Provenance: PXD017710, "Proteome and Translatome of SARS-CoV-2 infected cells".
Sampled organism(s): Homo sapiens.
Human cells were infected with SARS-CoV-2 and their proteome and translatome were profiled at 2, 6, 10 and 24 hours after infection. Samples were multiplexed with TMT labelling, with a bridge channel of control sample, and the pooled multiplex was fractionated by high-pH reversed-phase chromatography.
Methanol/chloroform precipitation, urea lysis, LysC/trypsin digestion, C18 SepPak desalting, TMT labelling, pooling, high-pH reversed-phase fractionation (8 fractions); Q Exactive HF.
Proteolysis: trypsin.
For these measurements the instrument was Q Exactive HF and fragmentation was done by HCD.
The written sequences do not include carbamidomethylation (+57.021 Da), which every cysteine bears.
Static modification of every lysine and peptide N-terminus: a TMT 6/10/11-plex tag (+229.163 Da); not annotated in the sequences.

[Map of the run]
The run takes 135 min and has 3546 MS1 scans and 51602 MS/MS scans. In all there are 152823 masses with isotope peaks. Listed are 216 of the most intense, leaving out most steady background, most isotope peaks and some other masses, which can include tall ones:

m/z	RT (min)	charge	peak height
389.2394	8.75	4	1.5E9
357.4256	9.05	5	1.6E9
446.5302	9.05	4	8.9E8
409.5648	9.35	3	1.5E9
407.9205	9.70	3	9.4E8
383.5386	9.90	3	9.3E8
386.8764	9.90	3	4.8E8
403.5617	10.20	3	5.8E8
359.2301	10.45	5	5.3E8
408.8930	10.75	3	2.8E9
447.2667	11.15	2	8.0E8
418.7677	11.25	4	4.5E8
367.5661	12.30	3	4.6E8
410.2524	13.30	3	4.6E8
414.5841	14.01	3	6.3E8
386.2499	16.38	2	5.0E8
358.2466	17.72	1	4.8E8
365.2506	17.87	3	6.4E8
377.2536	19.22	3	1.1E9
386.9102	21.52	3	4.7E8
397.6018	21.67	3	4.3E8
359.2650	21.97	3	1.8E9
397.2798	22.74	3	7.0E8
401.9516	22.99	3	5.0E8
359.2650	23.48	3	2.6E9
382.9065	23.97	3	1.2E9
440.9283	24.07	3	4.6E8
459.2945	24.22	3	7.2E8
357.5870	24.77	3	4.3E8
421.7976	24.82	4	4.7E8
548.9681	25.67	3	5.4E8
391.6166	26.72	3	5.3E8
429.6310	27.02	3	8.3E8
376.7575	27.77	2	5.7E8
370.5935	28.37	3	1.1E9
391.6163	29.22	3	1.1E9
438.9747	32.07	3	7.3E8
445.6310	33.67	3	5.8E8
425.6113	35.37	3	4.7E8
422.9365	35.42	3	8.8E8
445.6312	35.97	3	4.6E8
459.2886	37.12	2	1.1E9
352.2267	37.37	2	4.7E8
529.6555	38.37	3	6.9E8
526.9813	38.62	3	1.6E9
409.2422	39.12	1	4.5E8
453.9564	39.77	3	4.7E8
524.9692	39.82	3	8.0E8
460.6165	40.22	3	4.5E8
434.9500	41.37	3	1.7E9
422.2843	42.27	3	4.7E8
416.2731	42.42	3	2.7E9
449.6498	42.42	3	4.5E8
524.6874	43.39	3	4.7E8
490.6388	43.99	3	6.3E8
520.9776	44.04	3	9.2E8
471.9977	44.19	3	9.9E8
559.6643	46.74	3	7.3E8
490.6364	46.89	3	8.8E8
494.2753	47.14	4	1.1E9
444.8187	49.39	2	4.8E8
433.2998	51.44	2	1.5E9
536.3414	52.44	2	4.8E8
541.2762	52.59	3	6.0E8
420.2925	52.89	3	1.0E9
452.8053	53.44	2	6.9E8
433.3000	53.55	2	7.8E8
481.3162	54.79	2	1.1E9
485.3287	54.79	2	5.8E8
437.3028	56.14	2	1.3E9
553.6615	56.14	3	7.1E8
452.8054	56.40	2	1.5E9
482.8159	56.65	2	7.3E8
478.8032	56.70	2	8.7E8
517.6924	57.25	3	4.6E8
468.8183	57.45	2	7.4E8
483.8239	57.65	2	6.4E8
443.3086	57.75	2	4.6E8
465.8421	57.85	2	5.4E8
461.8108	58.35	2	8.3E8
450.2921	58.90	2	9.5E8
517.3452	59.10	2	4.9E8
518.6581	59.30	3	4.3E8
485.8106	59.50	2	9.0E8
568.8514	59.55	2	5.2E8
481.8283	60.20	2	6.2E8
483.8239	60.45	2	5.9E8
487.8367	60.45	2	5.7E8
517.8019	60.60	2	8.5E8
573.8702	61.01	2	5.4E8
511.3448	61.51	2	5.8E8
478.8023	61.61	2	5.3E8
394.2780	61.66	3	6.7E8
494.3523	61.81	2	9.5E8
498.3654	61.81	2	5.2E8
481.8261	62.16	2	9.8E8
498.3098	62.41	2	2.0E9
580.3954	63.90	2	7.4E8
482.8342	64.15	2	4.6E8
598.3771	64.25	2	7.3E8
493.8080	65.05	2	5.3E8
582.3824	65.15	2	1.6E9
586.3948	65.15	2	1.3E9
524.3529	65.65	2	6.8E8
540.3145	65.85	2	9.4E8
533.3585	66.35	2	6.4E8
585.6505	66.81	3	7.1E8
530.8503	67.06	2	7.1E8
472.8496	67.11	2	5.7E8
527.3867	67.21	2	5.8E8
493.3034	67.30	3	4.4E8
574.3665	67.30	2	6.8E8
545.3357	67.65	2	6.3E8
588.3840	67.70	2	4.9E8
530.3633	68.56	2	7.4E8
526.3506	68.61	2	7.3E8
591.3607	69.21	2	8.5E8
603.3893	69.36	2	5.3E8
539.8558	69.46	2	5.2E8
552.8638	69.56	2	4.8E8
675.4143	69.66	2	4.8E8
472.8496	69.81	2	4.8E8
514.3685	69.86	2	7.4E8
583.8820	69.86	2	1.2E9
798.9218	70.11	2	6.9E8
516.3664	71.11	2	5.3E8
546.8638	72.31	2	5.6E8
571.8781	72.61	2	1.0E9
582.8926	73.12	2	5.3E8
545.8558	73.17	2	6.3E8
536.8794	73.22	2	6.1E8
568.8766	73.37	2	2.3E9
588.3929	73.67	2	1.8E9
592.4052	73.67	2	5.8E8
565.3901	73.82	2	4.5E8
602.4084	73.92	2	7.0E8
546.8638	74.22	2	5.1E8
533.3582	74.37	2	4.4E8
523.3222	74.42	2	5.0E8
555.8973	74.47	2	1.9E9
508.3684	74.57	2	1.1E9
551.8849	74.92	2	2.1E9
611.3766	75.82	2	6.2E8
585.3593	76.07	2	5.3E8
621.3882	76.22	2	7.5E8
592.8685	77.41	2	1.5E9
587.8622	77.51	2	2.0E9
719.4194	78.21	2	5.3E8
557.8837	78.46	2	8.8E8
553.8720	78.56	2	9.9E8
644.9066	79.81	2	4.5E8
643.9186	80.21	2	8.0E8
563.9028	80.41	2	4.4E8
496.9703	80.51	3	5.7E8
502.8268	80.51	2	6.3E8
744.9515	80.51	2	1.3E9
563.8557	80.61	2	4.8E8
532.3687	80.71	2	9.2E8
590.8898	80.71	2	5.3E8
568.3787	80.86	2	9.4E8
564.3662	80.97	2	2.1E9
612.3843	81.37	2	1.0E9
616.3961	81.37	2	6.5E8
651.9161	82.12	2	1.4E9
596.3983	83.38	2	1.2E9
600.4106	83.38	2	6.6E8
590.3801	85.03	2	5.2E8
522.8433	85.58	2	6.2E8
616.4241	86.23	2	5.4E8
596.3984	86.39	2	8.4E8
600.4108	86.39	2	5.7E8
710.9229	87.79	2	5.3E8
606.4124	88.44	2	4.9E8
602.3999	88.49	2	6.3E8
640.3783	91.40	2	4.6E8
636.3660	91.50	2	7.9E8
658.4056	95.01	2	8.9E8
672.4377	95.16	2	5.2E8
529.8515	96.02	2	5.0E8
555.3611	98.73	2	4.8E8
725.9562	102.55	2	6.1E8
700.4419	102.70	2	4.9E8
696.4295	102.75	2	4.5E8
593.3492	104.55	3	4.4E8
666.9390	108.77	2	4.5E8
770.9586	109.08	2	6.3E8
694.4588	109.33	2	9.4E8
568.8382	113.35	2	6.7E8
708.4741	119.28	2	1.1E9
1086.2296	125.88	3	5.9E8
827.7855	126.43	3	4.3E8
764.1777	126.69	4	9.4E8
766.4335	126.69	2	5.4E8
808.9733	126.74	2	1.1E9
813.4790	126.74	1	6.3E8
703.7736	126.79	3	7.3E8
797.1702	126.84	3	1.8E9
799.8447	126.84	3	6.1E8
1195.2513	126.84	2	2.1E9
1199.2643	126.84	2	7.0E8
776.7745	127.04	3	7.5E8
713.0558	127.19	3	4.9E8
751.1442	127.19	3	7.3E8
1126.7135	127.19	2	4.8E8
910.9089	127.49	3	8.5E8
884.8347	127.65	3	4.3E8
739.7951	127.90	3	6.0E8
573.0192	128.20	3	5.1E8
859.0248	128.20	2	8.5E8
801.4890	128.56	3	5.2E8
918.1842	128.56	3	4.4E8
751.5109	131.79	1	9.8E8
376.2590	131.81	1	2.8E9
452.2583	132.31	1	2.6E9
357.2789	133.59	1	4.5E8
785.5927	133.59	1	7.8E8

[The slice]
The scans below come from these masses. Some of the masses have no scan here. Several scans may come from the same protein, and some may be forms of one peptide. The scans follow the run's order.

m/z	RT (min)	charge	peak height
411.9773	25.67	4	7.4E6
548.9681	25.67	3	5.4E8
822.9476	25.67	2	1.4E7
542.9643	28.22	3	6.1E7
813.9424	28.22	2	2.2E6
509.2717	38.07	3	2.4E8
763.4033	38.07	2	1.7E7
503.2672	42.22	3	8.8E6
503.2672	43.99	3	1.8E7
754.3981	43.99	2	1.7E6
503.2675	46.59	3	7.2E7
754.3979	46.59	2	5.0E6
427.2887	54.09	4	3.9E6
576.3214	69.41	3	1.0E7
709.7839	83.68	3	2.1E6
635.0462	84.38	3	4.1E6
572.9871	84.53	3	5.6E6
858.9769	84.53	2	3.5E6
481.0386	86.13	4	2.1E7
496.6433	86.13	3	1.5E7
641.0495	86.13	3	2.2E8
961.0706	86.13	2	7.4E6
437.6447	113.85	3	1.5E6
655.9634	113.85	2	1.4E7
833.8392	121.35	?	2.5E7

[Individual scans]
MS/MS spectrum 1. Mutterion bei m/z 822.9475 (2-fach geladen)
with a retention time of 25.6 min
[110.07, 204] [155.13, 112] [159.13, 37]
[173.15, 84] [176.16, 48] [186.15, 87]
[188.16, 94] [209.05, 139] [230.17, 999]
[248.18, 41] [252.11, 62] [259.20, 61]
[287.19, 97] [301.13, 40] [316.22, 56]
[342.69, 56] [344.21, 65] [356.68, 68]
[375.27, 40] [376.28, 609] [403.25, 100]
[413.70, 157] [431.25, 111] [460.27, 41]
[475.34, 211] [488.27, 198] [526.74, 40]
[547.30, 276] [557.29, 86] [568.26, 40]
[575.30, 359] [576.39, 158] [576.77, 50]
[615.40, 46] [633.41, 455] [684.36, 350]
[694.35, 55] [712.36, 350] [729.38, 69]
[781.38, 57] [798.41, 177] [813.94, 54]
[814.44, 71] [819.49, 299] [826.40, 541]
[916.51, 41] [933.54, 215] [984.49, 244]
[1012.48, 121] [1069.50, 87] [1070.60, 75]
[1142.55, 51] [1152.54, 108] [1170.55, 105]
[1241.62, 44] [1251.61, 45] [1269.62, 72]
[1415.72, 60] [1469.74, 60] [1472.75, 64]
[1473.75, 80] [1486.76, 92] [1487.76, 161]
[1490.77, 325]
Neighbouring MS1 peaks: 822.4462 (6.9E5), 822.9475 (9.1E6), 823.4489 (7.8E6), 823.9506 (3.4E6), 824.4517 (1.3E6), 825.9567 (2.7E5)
Best hit: GGSGSHNWGTVK
Estimated confidence: secure, 99%
Source protein: SERPINE1 mRNA-binding protein 1 (SERBP1, Q8NC51)
Annotated peaks: 110.07 [H immonium]; 230.17 [intact tag]; 252.11 [int HN]; 259.20 [a1]; 287.19 [b1]; 301.13 [int NW]; 316.22 [a2]; 344.21 [b2]; 356.68 [b6++]; 376.28 [y1]; 403.25 [a3]; 413.70 [b7++]; 431.25 [b3]; 460.27 [a4]; 475.34 [y2]; 488.27 [b4]; 526.74 [b9-NH3++]; 547.30 [a5]; 557.29 [b5-H2O]; 575.30 [b5]; 576.39 [y3]; 576.77 [b10-H2O++]; 615.40 [y4-H2O]; 633.41 [y4]; 684.36 [a6]; 694.35 [b6-H2O]; 712.36 [b6]; 798.41 [a7]; 813.94 [p-H2O++]; 814.44 [p-NH3++]; 819.49 [y5]; 826.40 [b7]; 916.51 [y6-NH3]; 933.54 [y6]; 984.49 [a8]; 1012.48 [b8]; 1069.50 [b9]; 1070.60 [y7]; 1142.55 [a10]; 1152.54 [b10-H2O]; 1170.55 [b10]; 1241.62 [a11]; 1251.61 [b11-H2O]; 1269.62 [b11]

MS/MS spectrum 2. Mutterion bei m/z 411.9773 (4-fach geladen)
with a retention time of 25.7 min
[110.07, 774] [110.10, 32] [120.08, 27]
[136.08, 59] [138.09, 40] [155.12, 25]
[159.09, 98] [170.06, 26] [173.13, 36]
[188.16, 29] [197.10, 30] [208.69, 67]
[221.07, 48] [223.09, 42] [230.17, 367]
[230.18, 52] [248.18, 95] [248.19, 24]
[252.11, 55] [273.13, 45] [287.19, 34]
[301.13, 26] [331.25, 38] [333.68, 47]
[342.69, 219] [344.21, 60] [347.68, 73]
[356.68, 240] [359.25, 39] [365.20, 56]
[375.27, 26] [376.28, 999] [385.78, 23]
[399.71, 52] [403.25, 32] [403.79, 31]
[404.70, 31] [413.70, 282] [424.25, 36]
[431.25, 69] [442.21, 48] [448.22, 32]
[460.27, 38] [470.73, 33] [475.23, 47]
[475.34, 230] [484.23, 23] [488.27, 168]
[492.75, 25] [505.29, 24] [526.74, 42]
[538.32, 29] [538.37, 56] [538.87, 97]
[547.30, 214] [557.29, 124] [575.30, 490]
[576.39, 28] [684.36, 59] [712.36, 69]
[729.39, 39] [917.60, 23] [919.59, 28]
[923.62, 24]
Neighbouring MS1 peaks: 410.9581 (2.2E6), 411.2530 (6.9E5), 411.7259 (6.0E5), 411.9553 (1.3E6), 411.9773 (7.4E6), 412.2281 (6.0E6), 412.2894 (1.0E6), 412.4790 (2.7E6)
Same neutral mass as scan 1, at another charge and at about the same time. Recurring here: that scan's b4, b5, b6, b6++, b7++, y1, y2 and y3.
Best hit: GGSGSHNWGTVK
Estimated confidence: secure, 99%
Source protein: SERPINE1 mRNA-binding protein 1 (SERBP1, Q8NC51)
Annotated peaks: 110.07 [H immonium]; 159.09 [W immonium]; 230.17 [intact tag]; 252.11 [int HN]; 273.13 [int NW-CO]; 287.19 [b1]; 301.13 [int NW]; 344.21 [b2]; 347.68 [b6-H2O++]; 356.68 [b6++]; 359.25 [y1-NH3]; 376.28 [y1]; 403.25 [a3]; 404.70 [b7-H2O++]; 413.70 [b7++]; 431.25 [b3]; 460.27 [a4]; 475.34 [y2]; 488.27 [b4]; 526.74 [b9-NH3++]; 547.30 [a5]; 557.29 [b5-H2O]; 575.30 [b5]; 576.39 [y3]; 684.36 [a6]; 712.36 [b6]

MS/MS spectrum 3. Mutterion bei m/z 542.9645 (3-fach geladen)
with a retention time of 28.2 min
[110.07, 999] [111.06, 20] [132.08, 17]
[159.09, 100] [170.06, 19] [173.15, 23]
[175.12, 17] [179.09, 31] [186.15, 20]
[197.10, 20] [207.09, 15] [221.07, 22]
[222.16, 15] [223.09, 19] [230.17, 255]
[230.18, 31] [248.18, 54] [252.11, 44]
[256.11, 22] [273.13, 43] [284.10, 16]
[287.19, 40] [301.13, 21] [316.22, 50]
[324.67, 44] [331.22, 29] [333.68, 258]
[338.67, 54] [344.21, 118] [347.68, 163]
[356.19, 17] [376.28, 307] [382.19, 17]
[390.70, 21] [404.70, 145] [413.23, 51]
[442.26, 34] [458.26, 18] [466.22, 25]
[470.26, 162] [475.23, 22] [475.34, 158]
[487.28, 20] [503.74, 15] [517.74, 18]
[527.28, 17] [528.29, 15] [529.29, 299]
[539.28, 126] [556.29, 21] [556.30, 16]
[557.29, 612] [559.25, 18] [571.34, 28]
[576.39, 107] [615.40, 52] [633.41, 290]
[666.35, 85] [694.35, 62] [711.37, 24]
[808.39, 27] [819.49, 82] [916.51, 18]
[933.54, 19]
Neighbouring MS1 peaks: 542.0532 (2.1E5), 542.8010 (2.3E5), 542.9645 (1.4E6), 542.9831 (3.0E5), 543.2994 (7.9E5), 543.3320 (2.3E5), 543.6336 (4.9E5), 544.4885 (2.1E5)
Relative to scan 2, this peptide measures about 18.01 Da lighter. Recurring here: scan 2's b1, b2, y1, y2 and y3. Moved by the same mass, divided by the ion's charge: scan 2's b3 to 413.23, b4 to 470.26, b5 to 557.29, b6 to 694.35, b6++ to 347.68.
Best hit: GGS[Dehydrated]GSHNWGTVK
Estimated confidence: probable, 85%
Source protein: SERPINE1 mRNA-binding protein 1 (SERBP1, Q8NC51)
Annotated peaks: 110.07 [H immonium]; 159.09 [W immonium]; 230.17 [intact tag]; 252.11 [int HN]; 273.13 [int NW-CO]; 287.19 [b1]; 301.13 [int NW]; 316.22 [a2]; 338.67 [b6-H2O++]; 344.21 [b2]; 347.68 [b6++]; 376.28 [y1]; 404.70 [b7++]; 413.23 [b3]; 442.26 [a4]; 470.26 [b4]; 475.34 [y2]; 517.74 [b9-NH3++]; 529.29 [a5]; 539.28 [b5-H2O]; 557.29 [b5]; 576.39 [y3]; 615.40 [y4-H2O]; 633.41 [y4]; 666.35 [a6]; 694.35 [b6]; 808.39 [b7]; 819.49 [y5]; 916.51 [y6-NH3]; 933.54 [y6]

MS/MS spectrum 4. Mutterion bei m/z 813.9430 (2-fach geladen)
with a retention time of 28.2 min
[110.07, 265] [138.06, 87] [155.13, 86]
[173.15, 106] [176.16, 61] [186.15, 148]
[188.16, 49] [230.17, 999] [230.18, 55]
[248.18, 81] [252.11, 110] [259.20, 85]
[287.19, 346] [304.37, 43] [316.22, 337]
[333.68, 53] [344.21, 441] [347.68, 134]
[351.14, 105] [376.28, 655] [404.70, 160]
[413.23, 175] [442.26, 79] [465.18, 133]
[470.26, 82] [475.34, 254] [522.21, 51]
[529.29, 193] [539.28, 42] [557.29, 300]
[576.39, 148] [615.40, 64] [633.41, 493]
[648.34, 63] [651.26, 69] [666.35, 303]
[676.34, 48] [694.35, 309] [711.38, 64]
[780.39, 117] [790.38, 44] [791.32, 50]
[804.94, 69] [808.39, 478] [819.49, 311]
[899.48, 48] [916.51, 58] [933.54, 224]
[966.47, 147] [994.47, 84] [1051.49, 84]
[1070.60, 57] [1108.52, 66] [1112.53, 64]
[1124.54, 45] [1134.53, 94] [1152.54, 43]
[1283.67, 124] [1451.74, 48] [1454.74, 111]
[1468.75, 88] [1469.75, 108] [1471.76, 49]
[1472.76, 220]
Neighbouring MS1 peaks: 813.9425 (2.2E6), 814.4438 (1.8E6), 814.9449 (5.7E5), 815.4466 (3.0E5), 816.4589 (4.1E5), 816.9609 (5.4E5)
Same neutral mass as scan 3, in a different charge state and at about the same time. Recurring here: scan 3's b7, b7++, y1, y2, y3, y4, y5 and y6.
Best hit: GGS[Dehydrated]GSHNWGTVK
Estimated confidence: probable, 85%
Source protein: SERPINE1 mRNA-binding protein 1 (SERBP1, Q8NC51)
Annotated peaks: 110.07 [H immonium]; 230.17 [intact tag]; 252.11 [int HN]; 259.20 [a1]; 287.19 [b1]; 316.22 [a2]; 344.21 [b2]; 347.68 [b6++]; 351.14 [int S[Dehydrated]GSH]; 376.28 [y1]; 404.70 [b7++]; 413.23 [b3]; 442.26 [a4]; 470.26 [b4]; 475.34 [y2]; 529.29 [a5]; 539.28 [b5-H2O]; 557.29 [b5]; 576.39 [y3]; 615.40 [y4-H2O]; 633.41 [y4]; 666.35 [a6]; 676.34 [b6-H2O]; 694.35 [b6]; 780.39 [a7]; 790.38 [b7-H2O]; 804.94 [p-H2O++]; 808.39 [b7]; 819.49 [y5]; 916.51 [y6-NH3]; 933.54 [y6]; 966.47 [a8]; 994.47 [b8]; 1051.49 [b9]; 1070.60 [y7]; 1124.54 [a10]; 1134.53 [b10-H2O]; 1152.54 [b10]; 1283.67 [y10]

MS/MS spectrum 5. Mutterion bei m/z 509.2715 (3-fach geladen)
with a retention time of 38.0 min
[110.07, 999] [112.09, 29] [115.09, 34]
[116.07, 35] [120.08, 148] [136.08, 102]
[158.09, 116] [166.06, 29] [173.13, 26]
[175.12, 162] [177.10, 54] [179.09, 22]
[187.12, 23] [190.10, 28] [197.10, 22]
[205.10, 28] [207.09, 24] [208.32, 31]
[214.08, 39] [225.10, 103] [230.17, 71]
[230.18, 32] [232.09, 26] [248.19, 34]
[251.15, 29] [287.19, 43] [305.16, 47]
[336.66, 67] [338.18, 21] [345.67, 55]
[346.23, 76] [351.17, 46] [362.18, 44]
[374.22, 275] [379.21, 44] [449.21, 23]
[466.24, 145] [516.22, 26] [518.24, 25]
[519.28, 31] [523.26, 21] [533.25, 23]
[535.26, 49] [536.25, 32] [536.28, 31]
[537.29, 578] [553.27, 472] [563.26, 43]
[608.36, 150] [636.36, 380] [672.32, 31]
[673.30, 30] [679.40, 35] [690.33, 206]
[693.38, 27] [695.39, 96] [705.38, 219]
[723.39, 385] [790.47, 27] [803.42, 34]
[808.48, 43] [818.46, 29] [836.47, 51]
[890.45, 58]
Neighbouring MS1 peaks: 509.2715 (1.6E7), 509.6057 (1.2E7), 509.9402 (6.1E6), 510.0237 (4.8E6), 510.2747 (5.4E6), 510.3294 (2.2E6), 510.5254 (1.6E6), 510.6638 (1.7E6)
Best hit: GSYVSIHSSGFR
Estimated confidence: secure, 99%
Source protein: Spliceosome RNA helicase DDX39B (DDX39B, Q13838) (or a close relative)
Annotated peaks: 110.07 [H immonium]; 112.09 [R-NH3 immonium]; 120.08 [F immonium]; 136.08 [Y immonium]; 158.09 [y1-NH3]; 175.12 [y1]; 177.10 [int GF-CO]; 197.10 [int HS-CO]; 205.10 [int GF]; 207.09 [int HS-H2O]; 214.08 [int SSG-H2O]; 225.10 [int HS]; 230.17 [intact tag]; 232.09 [int SSG]; 251.15 [int IH]; 287.19 [b1]; 305.16 [y2-NH3]; 336.66 [y6-H2O++]; 338.18 [int SIH]; 345.67 [y6++]; 346.23 [a2]; 362.18 [y3-NH3]; 374.22 [b2]; 379.21 [y3]; 449.21 [y4-NH3]; 466.24 [y4]; 519.28 [b3-H2O]; 535.26 [y5-H2O]; 536.25 [y5-NH3]; 537.29 [b3]; 553.27 [y5]; 608.36 [a4]; 636.36 [b4]; 672.32 [y6-H2O]; 673.30 [y6-NH3]; 690.33 [y6]; 695.39 [a5]; 705.38 [b5-H2O]; 723.39 [b5]; 803.42 [y7]; 808.48 [a6]; 818.46 [b6-H2O]; 836.47 [b6]; 890.45 [y8]

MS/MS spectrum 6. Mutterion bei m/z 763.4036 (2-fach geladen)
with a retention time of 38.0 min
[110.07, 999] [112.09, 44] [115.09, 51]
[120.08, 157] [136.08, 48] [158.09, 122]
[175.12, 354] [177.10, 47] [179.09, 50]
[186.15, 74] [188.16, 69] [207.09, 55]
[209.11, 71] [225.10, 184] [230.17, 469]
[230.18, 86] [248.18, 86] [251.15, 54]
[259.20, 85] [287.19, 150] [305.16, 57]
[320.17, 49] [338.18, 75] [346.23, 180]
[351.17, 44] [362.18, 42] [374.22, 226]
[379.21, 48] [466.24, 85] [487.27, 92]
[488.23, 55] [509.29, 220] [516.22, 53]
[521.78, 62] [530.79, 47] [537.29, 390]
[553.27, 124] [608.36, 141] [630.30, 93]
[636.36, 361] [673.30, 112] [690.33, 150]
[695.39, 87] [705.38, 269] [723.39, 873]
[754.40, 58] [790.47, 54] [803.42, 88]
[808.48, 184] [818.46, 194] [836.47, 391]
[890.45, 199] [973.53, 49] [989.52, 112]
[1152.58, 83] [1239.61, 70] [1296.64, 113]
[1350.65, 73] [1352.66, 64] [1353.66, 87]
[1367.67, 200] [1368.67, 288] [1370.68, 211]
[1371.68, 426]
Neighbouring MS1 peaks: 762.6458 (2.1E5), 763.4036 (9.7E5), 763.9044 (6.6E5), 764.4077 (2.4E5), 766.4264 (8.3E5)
The same neutral mass as scan 5, in a different charge state and at about the same time. Shared peaks include scan 5's b6, y1, y3, y4, y5, y6, y7 and y8.
Best hit: GSYVSIHSSGFR
Estimated confidence: secure, 99%
Source protein: Spliceosome RNA helicase DDX39B (DDX39B, Q13838) (or a close relative)
Annotated peaks: 110.07 [H immonium]; 112.09 [R-NH3 immonium]; 120.08 [F immonium]; 136.08 [Y immonium]; 158.09 [y1-NH3]; 175.12 [y1]; 207.09 [int HS-H2O]; 225.10 [int HS]; 230.17 [intact tag]; 251.15 [int IH]; 259.20 [a1]; 287.19 [b1]; 305.16 [y2-NH3]; 320.17 [int SIH-H2O]; 338.18 [int SIH]; 346.23 [a2]; 362.18 [y3-NH3]; 374.22 [b2]; 379.21 [y3]; 466.24 [y4]; 487.27 [b7++]; 509.29 [a3]; 521.78 [b8-H2O++]; 530.79 [b8++]; 537.29 [b3]; 553.27 [y5]; 608.36 [a4]; 636.36 [b4]; 673.30 [y6-NH3]; 690.33 [y6]; 695.39 [a5]; 705.38 [b5-H2O]; 723.39 [b5]; 754.40 [p-H2O++]; 803.42 [y7]; 808.48 [a6]; 818.46 [b6-H2O]; 836.47 [b6]; 890.45 [y8]; 973.53 [b7]; 989.52 [y9]; 1152.58 [y10]; 1239.61 [y11]

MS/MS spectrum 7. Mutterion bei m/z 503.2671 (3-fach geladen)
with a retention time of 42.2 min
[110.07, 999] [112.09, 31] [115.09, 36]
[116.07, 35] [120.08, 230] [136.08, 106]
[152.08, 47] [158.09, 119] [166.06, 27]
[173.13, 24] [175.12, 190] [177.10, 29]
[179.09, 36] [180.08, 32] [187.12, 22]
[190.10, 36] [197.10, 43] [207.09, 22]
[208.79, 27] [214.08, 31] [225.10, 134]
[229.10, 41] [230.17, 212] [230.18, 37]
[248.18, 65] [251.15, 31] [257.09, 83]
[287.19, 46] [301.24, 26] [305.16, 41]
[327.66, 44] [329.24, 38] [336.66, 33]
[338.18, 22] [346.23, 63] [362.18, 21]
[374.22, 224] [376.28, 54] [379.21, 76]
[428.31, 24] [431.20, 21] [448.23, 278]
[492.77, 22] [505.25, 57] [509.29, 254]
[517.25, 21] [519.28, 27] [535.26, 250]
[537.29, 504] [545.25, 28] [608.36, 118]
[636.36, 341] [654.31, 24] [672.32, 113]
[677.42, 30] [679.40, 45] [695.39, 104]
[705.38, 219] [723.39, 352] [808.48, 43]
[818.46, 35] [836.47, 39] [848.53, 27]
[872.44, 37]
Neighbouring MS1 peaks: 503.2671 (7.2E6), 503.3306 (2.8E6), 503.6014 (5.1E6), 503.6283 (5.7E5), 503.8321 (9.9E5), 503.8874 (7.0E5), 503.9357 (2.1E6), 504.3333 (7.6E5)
Against scan 6, this peptide measures about 18.01 Da lighter. Recurring here: scan 6's b1, b2, b3, b4, b5, b6, y1 and y3. Moved by the same mass: scan 6's y4 to 448.23, y5 to 535.26, y6 to 672.32, y8 to 872.44.
Best hit: GSYVSIHSS[Dehydrated]GFR
Estimated confidence: probable, 90%
Source protein: Spliceosome RNA helicase DDX39B (DDX39B, Q13838) (or a close relative)
Annotated peaks: 110.07 [H immonium]; 112.09 [R-NH3 immonium]; 120.08 [F immonium]; 136.08 [Y immonium]; 158.09 [y1-NH3]; 175.12 [y1]; 197.10 [int HS-CO]; 207.09 [int HS-H2O]; 214.08 [int SS[Dehydrated]G]; 225.10 [int HS]; 230.17 [intact tag]; 251.15 [int IH]; 287.19 [b1]; 305.16 [y2-NH3]; 327.66 [y6-H2O++]; 336.66 [y6++]; 338.18 [int SIH]; 346.23 [a2]; 362.18 [y3-NH3]; 374.22 [b2]; 379.21 [y3]; 431.20 [y4-NH3]; 448.23 [y4]; 509.29 [a3]; 517.25 [y5-H2O]; 519.28 [b3-H2O]; 535.26 [y5]; 537.29 [b3]; 608.36 [a4]; 636.36 [b4]; 654.31 [y6-H2O]; 672.32 [y6]; 695.39 [a5]; 705.38 [b5-H2O]; 723.39 [b5]; 808.48 [a6]; 818.46 [b6-H2O]; 836.47 [b6]; 872.44 [y8]

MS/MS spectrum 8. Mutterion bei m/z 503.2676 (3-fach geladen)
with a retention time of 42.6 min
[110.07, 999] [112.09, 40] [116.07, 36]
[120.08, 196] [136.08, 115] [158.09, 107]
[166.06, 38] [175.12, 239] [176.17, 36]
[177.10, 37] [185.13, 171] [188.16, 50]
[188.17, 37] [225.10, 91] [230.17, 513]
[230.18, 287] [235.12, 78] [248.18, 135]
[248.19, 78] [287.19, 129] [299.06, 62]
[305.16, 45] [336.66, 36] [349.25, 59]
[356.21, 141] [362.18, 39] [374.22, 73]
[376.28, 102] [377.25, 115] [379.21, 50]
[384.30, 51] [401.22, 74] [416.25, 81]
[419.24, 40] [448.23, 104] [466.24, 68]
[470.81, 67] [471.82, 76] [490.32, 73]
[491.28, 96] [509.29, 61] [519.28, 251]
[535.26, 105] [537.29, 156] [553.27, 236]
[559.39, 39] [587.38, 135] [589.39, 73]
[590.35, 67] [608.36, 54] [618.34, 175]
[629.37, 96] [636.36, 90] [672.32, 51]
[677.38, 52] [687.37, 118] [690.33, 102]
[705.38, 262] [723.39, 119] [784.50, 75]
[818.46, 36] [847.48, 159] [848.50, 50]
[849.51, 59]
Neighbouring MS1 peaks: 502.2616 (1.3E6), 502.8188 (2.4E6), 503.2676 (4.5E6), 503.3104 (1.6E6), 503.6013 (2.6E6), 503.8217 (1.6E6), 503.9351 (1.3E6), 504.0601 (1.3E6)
Best hit: unidentified

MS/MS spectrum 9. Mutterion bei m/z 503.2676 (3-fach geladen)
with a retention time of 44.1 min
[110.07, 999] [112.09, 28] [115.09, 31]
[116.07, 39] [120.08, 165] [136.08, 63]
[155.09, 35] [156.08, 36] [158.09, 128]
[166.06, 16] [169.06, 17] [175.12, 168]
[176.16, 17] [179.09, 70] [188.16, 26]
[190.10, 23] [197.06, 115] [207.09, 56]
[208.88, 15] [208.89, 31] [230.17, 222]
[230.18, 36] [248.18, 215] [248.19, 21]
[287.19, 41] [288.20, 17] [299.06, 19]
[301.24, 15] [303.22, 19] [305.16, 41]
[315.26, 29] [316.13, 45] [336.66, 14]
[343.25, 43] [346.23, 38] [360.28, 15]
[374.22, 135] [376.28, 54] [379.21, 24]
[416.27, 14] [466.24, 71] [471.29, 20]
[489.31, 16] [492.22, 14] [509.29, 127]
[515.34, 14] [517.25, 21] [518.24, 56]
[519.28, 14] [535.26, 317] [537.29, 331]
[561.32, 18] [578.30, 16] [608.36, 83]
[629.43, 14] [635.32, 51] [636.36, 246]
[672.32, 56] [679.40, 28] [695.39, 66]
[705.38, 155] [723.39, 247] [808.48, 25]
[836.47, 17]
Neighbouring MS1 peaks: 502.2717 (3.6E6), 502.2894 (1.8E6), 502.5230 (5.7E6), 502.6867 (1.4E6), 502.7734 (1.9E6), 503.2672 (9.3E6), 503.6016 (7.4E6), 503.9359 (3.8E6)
The same precursor as scan 7, but 2 min later. A modification may sit on another residue here, which would move the fragments between the two sites. Recurring here: scan 7's b4, b5, b6, y1, y3, y5, y6 and y6++.
Best hit: GSYVSIHS[Dehydrated]SGFR
Estimated confidence: probable, 85%
Source protein: Spliceosome RNA helicase DDX39B (DDX39B, Q13838) (or a close relative)
Annotated peaks: 110.07 [H immonium]; 112.09 [R-NH3 immonium]; 120.08 [F immonium]; 136.08 [Y immonium]; 158.09 [y1-NH3]; 175.12 [y1]; 179.09 [int HS[Dehydrated]-CO]; 207.09 [int HS[Dehydrated]]; 230.17 [intact tag]; 287.19 [b1]; 305.16 [y2-NH3]; 336.66 [y6++]; 346.23 [a2]; 374.22 [b2]; 379.21 [y3]; 466.24 [y4]; 509.29 [a3]; 517.25 [y5-H2O]; 518.24 [y5-NH3]; 519.28 [b3-H2O]; 535.26 [y5]; 537.29 [b3]; 608.36 [a4]; 636.36 [b4]; 672.32 [y6]; 695.39 [a5]; 705.38 [b5-H2O]; 723.39 [b5]; 808.48 [a6]; 836.47 [b6]

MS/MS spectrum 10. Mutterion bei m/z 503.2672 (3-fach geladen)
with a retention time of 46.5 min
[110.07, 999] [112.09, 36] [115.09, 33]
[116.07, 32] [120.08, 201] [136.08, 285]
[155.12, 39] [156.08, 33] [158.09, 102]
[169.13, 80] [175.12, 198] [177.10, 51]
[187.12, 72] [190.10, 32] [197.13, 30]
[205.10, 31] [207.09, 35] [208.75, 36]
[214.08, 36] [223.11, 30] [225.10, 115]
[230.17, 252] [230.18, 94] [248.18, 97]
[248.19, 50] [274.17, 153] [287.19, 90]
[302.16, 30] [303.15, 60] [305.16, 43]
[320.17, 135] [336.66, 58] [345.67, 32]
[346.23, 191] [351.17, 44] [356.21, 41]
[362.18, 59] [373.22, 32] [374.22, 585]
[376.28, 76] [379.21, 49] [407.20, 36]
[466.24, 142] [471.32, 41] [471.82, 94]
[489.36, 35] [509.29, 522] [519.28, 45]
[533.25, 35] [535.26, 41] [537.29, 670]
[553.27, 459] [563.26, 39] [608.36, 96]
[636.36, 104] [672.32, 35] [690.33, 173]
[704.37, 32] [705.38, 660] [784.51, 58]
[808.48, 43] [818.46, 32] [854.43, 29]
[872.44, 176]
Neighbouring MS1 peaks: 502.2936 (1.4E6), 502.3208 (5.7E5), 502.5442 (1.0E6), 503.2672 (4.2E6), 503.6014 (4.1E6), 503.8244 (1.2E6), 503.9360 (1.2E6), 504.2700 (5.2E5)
Same precursor as scan 7, but 4 min later. A modification may sit on another residue here, which would move the fragments between the two sites. Recurring here: that scan's b1, b2, b3, b4, y1, y3 and y8.
Best hit: GSYVS[Dehydrated]IHSSGFR
Estimated confidence: probable, 90%
Source protein: Spliceosome RNA helicase DDX39B (DDX39B, Q13838) (or a close relative)
Annotated peaks: 110.07 [H immonium]; 112.09 [R-NH3 immonium]; 120.08 [F immonium]; 136.08 [Y immonium]; 158.09 [y1-NH3]; 175.12 [y1]; 177.10 [int GF-CO]; 205.10 [int GF]; 207.09 [int HS-H2O]; 225.10 [int HS]; 230.17 [intact tag]; 287.19 [b1]; 302.16 [int S[Dehydrated]IH-H2O]; 305.16 [y2-NH3]; 320.17 [int S[Dehydrated]IH]; 336.66 [y6-H2O++]; 345.67 [y6++]; 346.23 [a2]; 356.21 [b2-H2O]; 362.18 [y3-NH3]; 374.22 [b2]; 379.21 [y3]; 407.20 [int S[Dehydrated]IHS]; 466.24 [y4]; 509.29 [a3]; 519.28 [b3-H2O]; 535.26 [y5-H2O]; 537.29 [b3]; 553.27 [y5]; 608.36 [a4]; 636.36 [b4]; 672.32 [y6-H2O]; 690.33 [y6]; 705.38 [b5]; 818.46 [b6]; 854.43 [y8-H2O]; 872.44 [y8]

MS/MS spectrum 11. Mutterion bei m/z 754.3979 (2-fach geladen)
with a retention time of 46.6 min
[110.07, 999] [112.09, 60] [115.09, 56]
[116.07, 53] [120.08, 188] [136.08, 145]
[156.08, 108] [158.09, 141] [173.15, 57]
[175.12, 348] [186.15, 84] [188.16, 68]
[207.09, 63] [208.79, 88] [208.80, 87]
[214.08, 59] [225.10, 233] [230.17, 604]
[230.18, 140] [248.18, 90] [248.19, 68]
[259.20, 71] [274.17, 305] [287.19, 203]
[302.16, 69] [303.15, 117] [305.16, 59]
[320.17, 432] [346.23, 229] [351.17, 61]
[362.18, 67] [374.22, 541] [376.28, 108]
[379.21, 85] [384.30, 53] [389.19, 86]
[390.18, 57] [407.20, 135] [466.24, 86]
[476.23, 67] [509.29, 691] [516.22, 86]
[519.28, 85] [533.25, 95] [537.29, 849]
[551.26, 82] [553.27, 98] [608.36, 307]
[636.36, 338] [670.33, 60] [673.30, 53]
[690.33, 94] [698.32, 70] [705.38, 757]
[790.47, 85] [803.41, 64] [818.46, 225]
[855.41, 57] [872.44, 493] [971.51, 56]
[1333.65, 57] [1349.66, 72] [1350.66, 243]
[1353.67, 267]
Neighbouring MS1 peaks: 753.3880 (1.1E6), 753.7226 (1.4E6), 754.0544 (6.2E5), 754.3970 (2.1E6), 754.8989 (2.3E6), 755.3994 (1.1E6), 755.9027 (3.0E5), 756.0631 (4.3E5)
Same neutral mass as scan 9, at another charge, but 3 min later. A modification may sit on another residue here, which would move the fragments between the two sites. Shared peaks include that scan's b1, b2, b3, b4, y1, y3 and y4.
Best hit: GSYVS[Dehydrated]IHSSGFR
Estimated confidence: probable, 90%
Source protein: Spliceosome RNA helicase DDX39B (DDX39B, Q13838) (or a close relative)
Annotated peaks: 110.07 [H immonium]; 112.09 [R-NH3 immonium]; 120.08 [F immonium]; 136.08 [Y immonium]; 158.09 [y1-NH3]; 175.12 [y1]; 207.09 [int HS-H2O]; 225.10 [int HS]; 230.17 [intact tag]; 259.20 [a1]; 287.19 [b1]; 302.16 [int S[Dehydrated]IH-H2O]; 305.16 [y2-NH3]; 320.17 [int S[Dehydrated]IH]; 346.23 [a2]; 362.18 [y3-NH3]; 374.22 [b2]; 379.21 [y3]; 407.20 [int S[Dehydrated]IHS]; 466.24 [y4]; 509.29 [a3]; 519.28 [b3-H2O]; 537.29 [b3]; 553.27 [y5]; 608.36 [a4]; 636.36 [b4]; 673.30 [y6-NH3]; 690.33 [y6]; 705.38 [b5]; 790.47 [a6]; 803.41 [y7]; 818.46 [b6]; 855.41 [y8-NH3]; 872.44 [y8]; 971.51 [y9]

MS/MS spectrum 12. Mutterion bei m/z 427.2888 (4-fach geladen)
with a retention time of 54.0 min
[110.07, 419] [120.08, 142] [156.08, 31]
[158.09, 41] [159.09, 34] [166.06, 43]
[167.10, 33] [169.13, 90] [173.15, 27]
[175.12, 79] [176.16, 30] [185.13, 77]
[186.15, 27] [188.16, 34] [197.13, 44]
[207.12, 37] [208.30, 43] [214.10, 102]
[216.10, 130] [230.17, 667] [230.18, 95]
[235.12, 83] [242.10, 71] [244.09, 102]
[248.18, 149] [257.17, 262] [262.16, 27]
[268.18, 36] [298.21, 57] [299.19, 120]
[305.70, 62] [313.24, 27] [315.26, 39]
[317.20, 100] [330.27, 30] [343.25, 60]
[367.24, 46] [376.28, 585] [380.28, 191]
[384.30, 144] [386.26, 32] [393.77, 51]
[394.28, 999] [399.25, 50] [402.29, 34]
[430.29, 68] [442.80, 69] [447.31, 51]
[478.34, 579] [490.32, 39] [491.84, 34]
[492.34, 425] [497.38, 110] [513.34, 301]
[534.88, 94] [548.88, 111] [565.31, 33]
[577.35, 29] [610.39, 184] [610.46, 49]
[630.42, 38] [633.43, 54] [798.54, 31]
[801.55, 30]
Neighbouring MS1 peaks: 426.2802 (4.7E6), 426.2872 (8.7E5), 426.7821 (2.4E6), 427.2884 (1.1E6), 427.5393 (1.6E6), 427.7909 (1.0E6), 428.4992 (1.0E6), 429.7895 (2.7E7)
Best hit: SLKPVLPHK
Estimated confidence: secure, 99%
Source protein: DNA ligase 3 (LIG3, P49916)
Annotated peaks: 110.07 [H immonium]; 169.13 [int PV-CO]; 197.13 [int PV]; 207.12 [int PH-CO]; 230.17 [intact tag]; 235.12 [int PH]; 257.17 [y2++]; 305.70 [y3++]; 317.20 [b1]; 376.28 [y1]; 394.28 [b3++]; 402.29 [a2]; 430.29 [b2]; 442.80 [b4++]; 492.34 [b5++]; 513.34 [y2]; 548.88 [b6++]; 610.39 [y3]; 630.42 [y7-NH3++]

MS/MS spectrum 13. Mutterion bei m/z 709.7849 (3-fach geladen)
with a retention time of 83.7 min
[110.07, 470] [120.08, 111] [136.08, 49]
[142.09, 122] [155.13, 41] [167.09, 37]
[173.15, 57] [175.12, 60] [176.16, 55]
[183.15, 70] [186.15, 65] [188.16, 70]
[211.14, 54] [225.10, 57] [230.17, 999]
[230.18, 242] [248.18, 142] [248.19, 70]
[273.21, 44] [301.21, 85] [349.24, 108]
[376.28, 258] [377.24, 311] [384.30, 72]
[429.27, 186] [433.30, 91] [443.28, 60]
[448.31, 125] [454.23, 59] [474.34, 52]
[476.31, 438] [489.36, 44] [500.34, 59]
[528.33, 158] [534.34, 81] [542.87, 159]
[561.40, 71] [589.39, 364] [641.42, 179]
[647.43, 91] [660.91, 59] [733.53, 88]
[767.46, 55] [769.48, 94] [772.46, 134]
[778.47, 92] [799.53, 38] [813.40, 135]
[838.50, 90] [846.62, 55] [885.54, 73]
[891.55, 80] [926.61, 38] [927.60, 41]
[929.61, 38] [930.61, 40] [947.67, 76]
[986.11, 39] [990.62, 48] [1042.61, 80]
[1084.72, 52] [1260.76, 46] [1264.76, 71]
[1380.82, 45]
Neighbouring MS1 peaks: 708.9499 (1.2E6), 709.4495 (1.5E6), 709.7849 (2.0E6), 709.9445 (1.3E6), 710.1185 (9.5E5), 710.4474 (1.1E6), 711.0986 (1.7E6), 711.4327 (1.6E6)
Best hit: unknown

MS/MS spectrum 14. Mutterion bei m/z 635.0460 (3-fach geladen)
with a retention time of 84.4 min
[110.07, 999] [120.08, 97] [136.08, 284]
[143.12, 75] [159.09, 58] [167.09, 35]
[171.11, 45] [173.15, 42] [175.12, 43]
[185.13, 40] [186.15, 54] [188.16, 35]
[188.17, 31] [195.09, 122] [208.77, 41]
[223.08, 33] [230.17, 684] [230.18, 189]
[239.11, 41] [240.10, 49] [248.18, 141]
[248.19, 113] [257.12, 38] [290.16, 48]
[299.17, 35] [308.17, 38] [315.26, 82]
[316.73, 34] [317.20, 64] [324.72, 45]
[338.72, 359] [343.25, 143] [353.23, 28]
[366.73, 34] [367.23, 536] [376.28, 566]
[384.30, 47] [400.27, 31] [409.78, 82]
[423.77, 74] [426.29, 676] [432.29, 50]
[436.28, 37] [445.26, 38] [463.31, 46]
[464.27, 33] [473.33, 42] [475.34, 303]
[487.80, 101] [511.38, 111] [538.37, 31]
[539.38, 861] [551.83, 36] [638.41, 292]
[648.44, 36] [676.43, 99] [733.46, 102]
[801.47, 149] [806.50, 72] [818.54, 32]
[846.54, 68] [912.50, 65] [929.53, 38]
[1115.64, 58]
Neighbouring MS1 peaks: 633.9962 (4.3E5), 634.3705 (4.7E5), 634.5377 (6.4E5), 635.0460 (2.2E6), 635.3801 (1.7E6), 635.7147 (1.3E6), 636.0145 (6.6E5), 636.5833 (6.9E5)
Best hit: LT[Dehydrated]LHGLQQYYVK
Estimated confidence: probable, 90%
Source protein: Spliceosome RNA helicase DDX39B (DDX39B, Q13838) (or a close relative)
Annotated peaks: 110.07 [H immonium]; 136.08 [Y immonium]; 143.12 [int GL-CO]; 167.09 [int HG-CO]; 171.11 [int GL]; 195.09 [int HG]; 230.17 [intact tag]; 257.12 [int QQ]; 299.17 [int GLQ]; 308.17 [int LHG]; 315.26 [a1]; 338.72 [b4++]; 343.25 [b1]; 367.23 [b5++]; 376.28 [y1]; 423.77 [b6++]; 426.29 [b2]; 475.34 [y2]; 487.80 [b7++]; 511.38 [a3]; 539.38 [b3]; 551.83 [b8++]; 638.41 [y3]; 648.44 [a4]; 676.43 [b4]; 733.46 [b5]; 801.47 [y4]; 818.54 [a6]; 846.54 [b6]; 912.50 [y5-NH3]; 929.53 [y5]

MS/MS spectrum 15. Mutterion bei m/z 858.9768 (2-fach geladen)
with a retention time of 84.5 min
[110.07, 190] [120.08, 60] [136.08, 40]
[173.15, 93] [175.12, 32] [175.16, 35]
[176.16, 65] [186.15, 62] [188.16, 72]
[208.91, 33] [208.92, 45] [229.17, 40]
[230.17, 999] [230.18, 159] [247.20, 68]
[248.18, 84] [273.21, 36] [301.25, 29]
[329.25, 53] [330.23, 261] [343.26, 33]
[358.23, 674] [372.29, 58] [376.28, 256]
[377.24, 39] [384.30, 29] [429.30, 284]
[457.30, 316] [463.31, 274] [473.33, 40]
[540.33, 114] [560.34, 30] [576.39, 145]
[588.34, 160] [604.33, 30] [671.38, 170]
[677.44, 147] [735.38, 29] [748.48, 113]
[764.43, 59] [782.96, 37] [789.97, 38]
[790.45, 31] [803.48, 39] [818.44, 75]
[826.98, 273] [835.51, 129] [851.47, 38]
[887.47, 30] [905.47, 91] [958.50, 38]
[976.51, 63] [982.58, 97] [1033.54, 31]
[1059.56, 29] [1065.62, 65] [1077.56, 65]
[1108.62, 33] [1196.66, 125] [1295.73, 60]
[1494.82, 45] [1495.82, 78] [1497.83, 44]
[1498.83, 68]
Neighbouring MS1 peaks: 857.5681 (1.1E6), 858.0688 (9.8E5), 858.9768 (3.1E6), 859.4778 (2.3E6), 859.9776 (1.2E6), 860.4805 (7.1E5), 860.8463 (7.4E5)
Best hit: QVMM[Oxidation]FSATLSK
Estimated confidence: probable, 85%
Other candidates: QVM[Oxidation]MFSATLSK (outside chance, 10%)
These differ only in where the modification sits.
Source protein: Spliceosome RNA helicase DDX39B (DDX39B, Q13838)
Annotated peaks under the best match: 120.08 [F immonium]; 230.17 [intact tag]; 330.23 [a1]; 358.23 [b1]; 376.28 [y1]; 429.30 [a2]; 457.30 [b2]; 463.31 [y2]; 560.34 [a3]; 576.39 [y3]; 588.34 [b3]; 671.38 [b4-CH4SO]; 677.44 [y4]; 735.38 [b4]; 748.48 [y5]; 818.44 [b5-CH4SO]; 826.98 [p-CH4SO++]; 835.51 [y6]; 905.47 [b6-CH4SO]; 976.51 [b7-CH4SO]; 982.58 [y7]; 1065.62 [y8-CH4SO]; 1077.56 [b8-CH4SO]; 1196.66 [y9-CH4SO]; 1295.73 [y10-CH4SO]

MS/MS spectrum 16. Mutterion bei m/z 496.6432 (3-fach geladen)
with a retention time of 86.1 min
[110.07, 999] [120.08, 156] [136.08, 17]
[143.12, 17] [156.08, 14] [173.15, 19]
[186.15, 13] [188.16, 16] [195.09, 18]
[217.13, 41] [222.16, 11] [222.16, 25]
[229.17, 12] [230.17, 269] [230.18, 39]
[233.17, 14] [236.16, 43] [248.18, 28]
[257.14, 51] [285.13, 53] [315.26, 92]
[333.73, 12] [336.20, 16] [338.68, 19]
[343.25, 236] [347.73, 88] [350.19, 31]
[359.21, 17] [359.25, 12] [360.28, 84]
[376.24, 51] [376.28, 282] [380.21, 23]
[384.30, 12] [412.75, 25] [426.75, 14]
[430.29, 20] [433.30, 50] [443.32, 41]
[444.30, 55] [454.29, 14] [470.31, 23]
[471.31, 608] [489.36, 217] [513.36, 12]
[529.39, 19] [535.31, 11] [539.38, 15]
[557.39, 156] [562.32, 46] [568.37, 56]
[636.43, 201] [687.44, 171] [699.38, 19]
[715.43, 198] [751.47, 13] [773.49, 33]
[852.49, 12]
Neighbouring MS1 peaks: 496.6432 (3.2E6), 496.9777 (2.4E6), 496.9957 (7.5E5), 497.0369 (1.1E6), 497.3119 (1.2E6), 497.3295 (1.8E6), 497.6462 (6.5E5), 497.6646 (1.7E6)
Best hit: IQPFHFIK
Estimated confidence: secure, 99%
Source protein: F-box only protein 22 (FBXO22, Q8NEZ5)
Annotated peaks: 110.07 [H immonium]; 120.08 [F immonium]; 230.17 [intact tag]; 257.14 [int FH-CO]; 285.13 [int FH]; 315.26 [a1]; 343.25 [b1]; 359.25 [y1-NH3]; 376.28 [y1]; 426.75 [b5++]; 443.32 [a2]; 454.29 [b2-NH3]; 471.31 [b2]; 489.36 [y2]; 568.37 [b3]; 636.43 [y3]; 687.44 [a4]; 715.43 [b4]; 773.49 [y4]; 852.49 [b5]

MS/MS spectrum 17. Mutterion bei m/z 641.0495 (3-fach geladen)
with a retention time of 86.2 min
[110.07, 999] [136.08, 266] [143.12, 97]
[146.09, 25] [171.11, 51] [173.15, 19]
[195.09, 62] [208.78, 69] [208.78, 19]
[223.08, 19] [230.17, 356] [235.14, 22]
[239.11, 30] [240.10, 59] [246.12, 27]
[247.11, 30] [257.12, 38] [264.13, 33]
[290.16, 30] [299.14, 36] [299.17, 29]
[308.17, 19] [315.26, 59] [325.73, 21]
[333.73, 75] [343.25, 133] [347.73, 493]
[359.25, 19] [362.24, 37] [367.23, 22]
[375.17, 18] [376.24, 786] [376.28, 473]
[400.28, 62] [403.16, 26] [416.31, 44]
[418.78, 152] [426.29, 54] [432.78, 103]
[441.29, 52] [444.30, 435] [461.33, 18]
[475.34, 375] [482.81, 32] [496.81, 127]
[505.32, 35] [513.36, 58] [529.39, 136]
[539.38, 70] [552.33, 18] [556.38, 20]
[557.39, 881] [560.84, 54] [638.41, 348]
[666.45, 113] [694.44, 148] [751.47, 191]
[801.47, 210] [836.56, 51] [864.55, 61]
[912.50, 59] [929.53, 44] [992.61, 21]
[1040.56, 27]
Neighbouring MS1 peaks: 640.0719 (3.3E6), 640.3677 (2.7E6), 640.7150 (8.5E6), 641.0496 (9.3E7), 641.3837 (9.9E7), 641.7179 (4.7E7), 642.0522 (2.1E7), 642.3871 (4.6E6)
Compared with scan 14, this peptide measures about 18.01 Da heavier. The peaks in common include that scan's b1, y1, y2, y3, y4 and y5. Shifted by that mass, divided by the ion's charge: that scan's b2 to 444.30, b3 to 557.39, b4 to 694.44, b4++ to 347.73, b5 to 751.47.
Best hit: LTLHGLQQYYVK
Estimated confidence: secure, 99%
Source protein: Spliceosome RNA helicase DDX39B (DDX39B, Q13838) (or a close relative)
Annotated peaks: 110.07 [H immonium]; 136.08 [Y immonium]; 143.12 [int GL-CO]; 171.11 [int GL]; 195.09 [int HG]; 230.17 [intact tag]; 257.12 [int QQ]; 299.17 [int GLQ]; 308.17 [int LHG]; 315.26 [a1]; 343.25 [b1]; 347.73 [b4++]; 359.25 [y1-NH3]; 367.23 [b5-H2O++]; 376.24 [b5++]; 376.28 [y1]; 416.31 [a2]; 426.29 [b2-H2O]; 432.78 [b6++]; 444.30 [b2]; 475.34 [y2]; 496.81 [b7++]; 529.39 [a3]; 539.38 [b3-H2O]; 552.33 [b8-NH3++]; 557.39 [b3]; 560.84 [b8++]; 638.41 [y3]; 666.45 [a4]; 694.44 [b4]; 751.47 [b5]; 801.47 [y4]; 836.56 [a6]; 864.55 [b6]; 912.50 [y5-NH3]; 929.53 [y5]; 992.61 [b7]; 1040.56 [y6-NH3]

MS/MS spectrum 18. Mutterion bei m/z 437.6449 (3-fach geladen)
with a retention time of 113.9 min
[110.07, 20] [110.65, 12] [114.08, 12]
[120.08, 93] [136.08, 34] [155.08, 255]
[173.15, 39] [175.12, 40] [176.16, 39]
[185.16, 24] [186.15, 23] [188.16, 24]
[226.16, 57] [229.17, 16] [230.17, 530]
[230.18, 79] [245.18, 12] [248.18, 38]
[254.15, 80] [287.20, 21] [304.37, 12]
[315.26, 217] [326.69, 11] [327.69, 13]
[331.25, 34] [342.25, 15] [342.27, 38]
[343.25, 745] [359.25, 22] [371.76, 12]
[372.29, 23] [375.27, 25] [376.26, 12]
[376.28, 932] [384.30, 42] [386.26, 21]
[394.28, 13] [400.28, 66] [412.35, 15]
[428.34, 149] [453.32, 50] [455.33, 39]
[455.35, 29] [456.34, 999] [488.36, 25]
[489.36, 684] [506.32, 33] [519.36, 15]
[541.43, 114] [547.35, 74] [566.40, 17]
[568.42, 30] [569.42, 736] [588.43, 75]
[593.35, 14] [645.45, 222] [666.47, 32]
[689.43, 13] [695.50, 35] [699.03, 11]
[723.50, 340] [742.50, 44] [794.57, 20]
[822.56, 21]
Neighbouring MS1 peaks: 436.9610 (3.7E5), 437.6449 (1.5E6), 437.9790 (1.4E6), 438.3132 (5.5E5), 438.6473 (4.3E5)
Best hit: LLLPGVIK
Estimated confidence: secure, 99%
Source protein: DNA ligase 3 (LIG3, P49916)
Annotated peaks: 155.08 [int PG]; 230.17 [intact tag]; 245.18 [y2++]; 254.15 [int PGV]; 315.26 [a1]; 343.25 [b1]; 359.25 [y1-NH3]; 371.76 [y5++]; 376.28 [y1]; 428.34 [a2]; 456.34 [b2]; 489.36 [y2]; 541.43 [a3]; 569.42 [b3]; 588.43 [y3]; 645.45 [y4]; 666.47 [b4]; 695.50 [a5]; 723.50 [b5]; 742.50 [y5]; 794.57 [a6]; 822.56 [b6]

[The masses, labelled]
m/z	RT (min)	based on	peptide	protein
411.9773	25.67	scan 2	GGSGSHNWGTVK	SERBP1
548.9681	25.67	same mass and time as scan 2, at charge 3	GGSGSHNWGTVK	SERBP1
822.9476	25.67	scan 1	GGSGSHNWGTVK	SERBP1
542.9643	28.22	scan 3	GGS[Dehydrated]GSHNWGTVK	SERBP1
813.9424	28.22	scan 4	GGS[Dehydrated]GSHNWGTVK	SERBP1
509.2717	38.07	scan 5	GSYVSIHSSGFR	DDX39B (or a close relative)
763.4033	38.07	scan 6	GSYVSIHSSGFR	DDX39B (or a close relative)
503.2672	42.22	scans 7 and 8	GSYVSIHSS[Dehydrated]GFR	DDX39B (or a close relative)
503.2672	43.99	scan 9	GSYVSIHS[Dehydrated]SGFR	DDX39B (or a close relative)
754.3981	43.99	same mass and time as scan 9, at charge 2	GSYVSIHS[Dehydrated]SGFR	DDX39B (or a close relative)
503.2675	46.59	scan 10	GSYVS[Dehydrated]IHSSGFR	DDX39B (or a close relative)
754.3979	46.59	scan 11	GSYVS[Dehydrated]IHSSGFR	DDX39B (or a close relative)
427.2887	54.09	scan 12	SLKPVLPHK	LIG3
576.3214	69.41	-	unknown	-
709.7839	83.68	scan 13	unknown	-
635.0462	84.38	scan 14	LT[Dehydrated]LHGLQQYYVK	DDX39B (or a close relative)
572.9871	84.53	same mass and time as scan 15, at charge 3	QVMM[Oxidation]FSATLSK (site uncertain)	DDX39B
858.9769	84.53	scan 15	QVMM[Oxidation]FSATLSK (site uncertain)	DDX39B
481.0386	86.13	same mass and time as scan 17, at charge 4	LTLHGLQQYYVK	DDX39B (or a close relative)
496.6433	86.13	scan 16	IQPFHFIK	FBXO22
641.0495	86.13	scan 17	LTLHGLQQYYVK	DDX39B (or a close relative)
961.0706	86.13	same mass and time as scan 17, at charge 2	LTLHGLQQYYVK	DDX39B (or a close relative)
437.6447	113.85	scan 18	LLLPGVIK	LIG3
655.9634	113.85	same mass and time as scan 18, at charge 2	LLLPGVIK	LIG3
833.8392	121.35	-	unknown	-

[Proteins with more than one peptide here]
- Scans 5, 6, 7, 9, 10, 11, 14, 15 and 17: 3 peptides of Spliceosome RNA helicase DDX39B (DDX39B, Q13838). These scans cover residues 37-48, 223-233 and 257-268 of its 428 residues. 2 of the peptides could also come from a close relative.
- Scans 12 and 18: 2 peptides of DNA ligase 3 (LIG3, P49916). These scans cover residues 309-316 and 529-537 of its 1009 residues.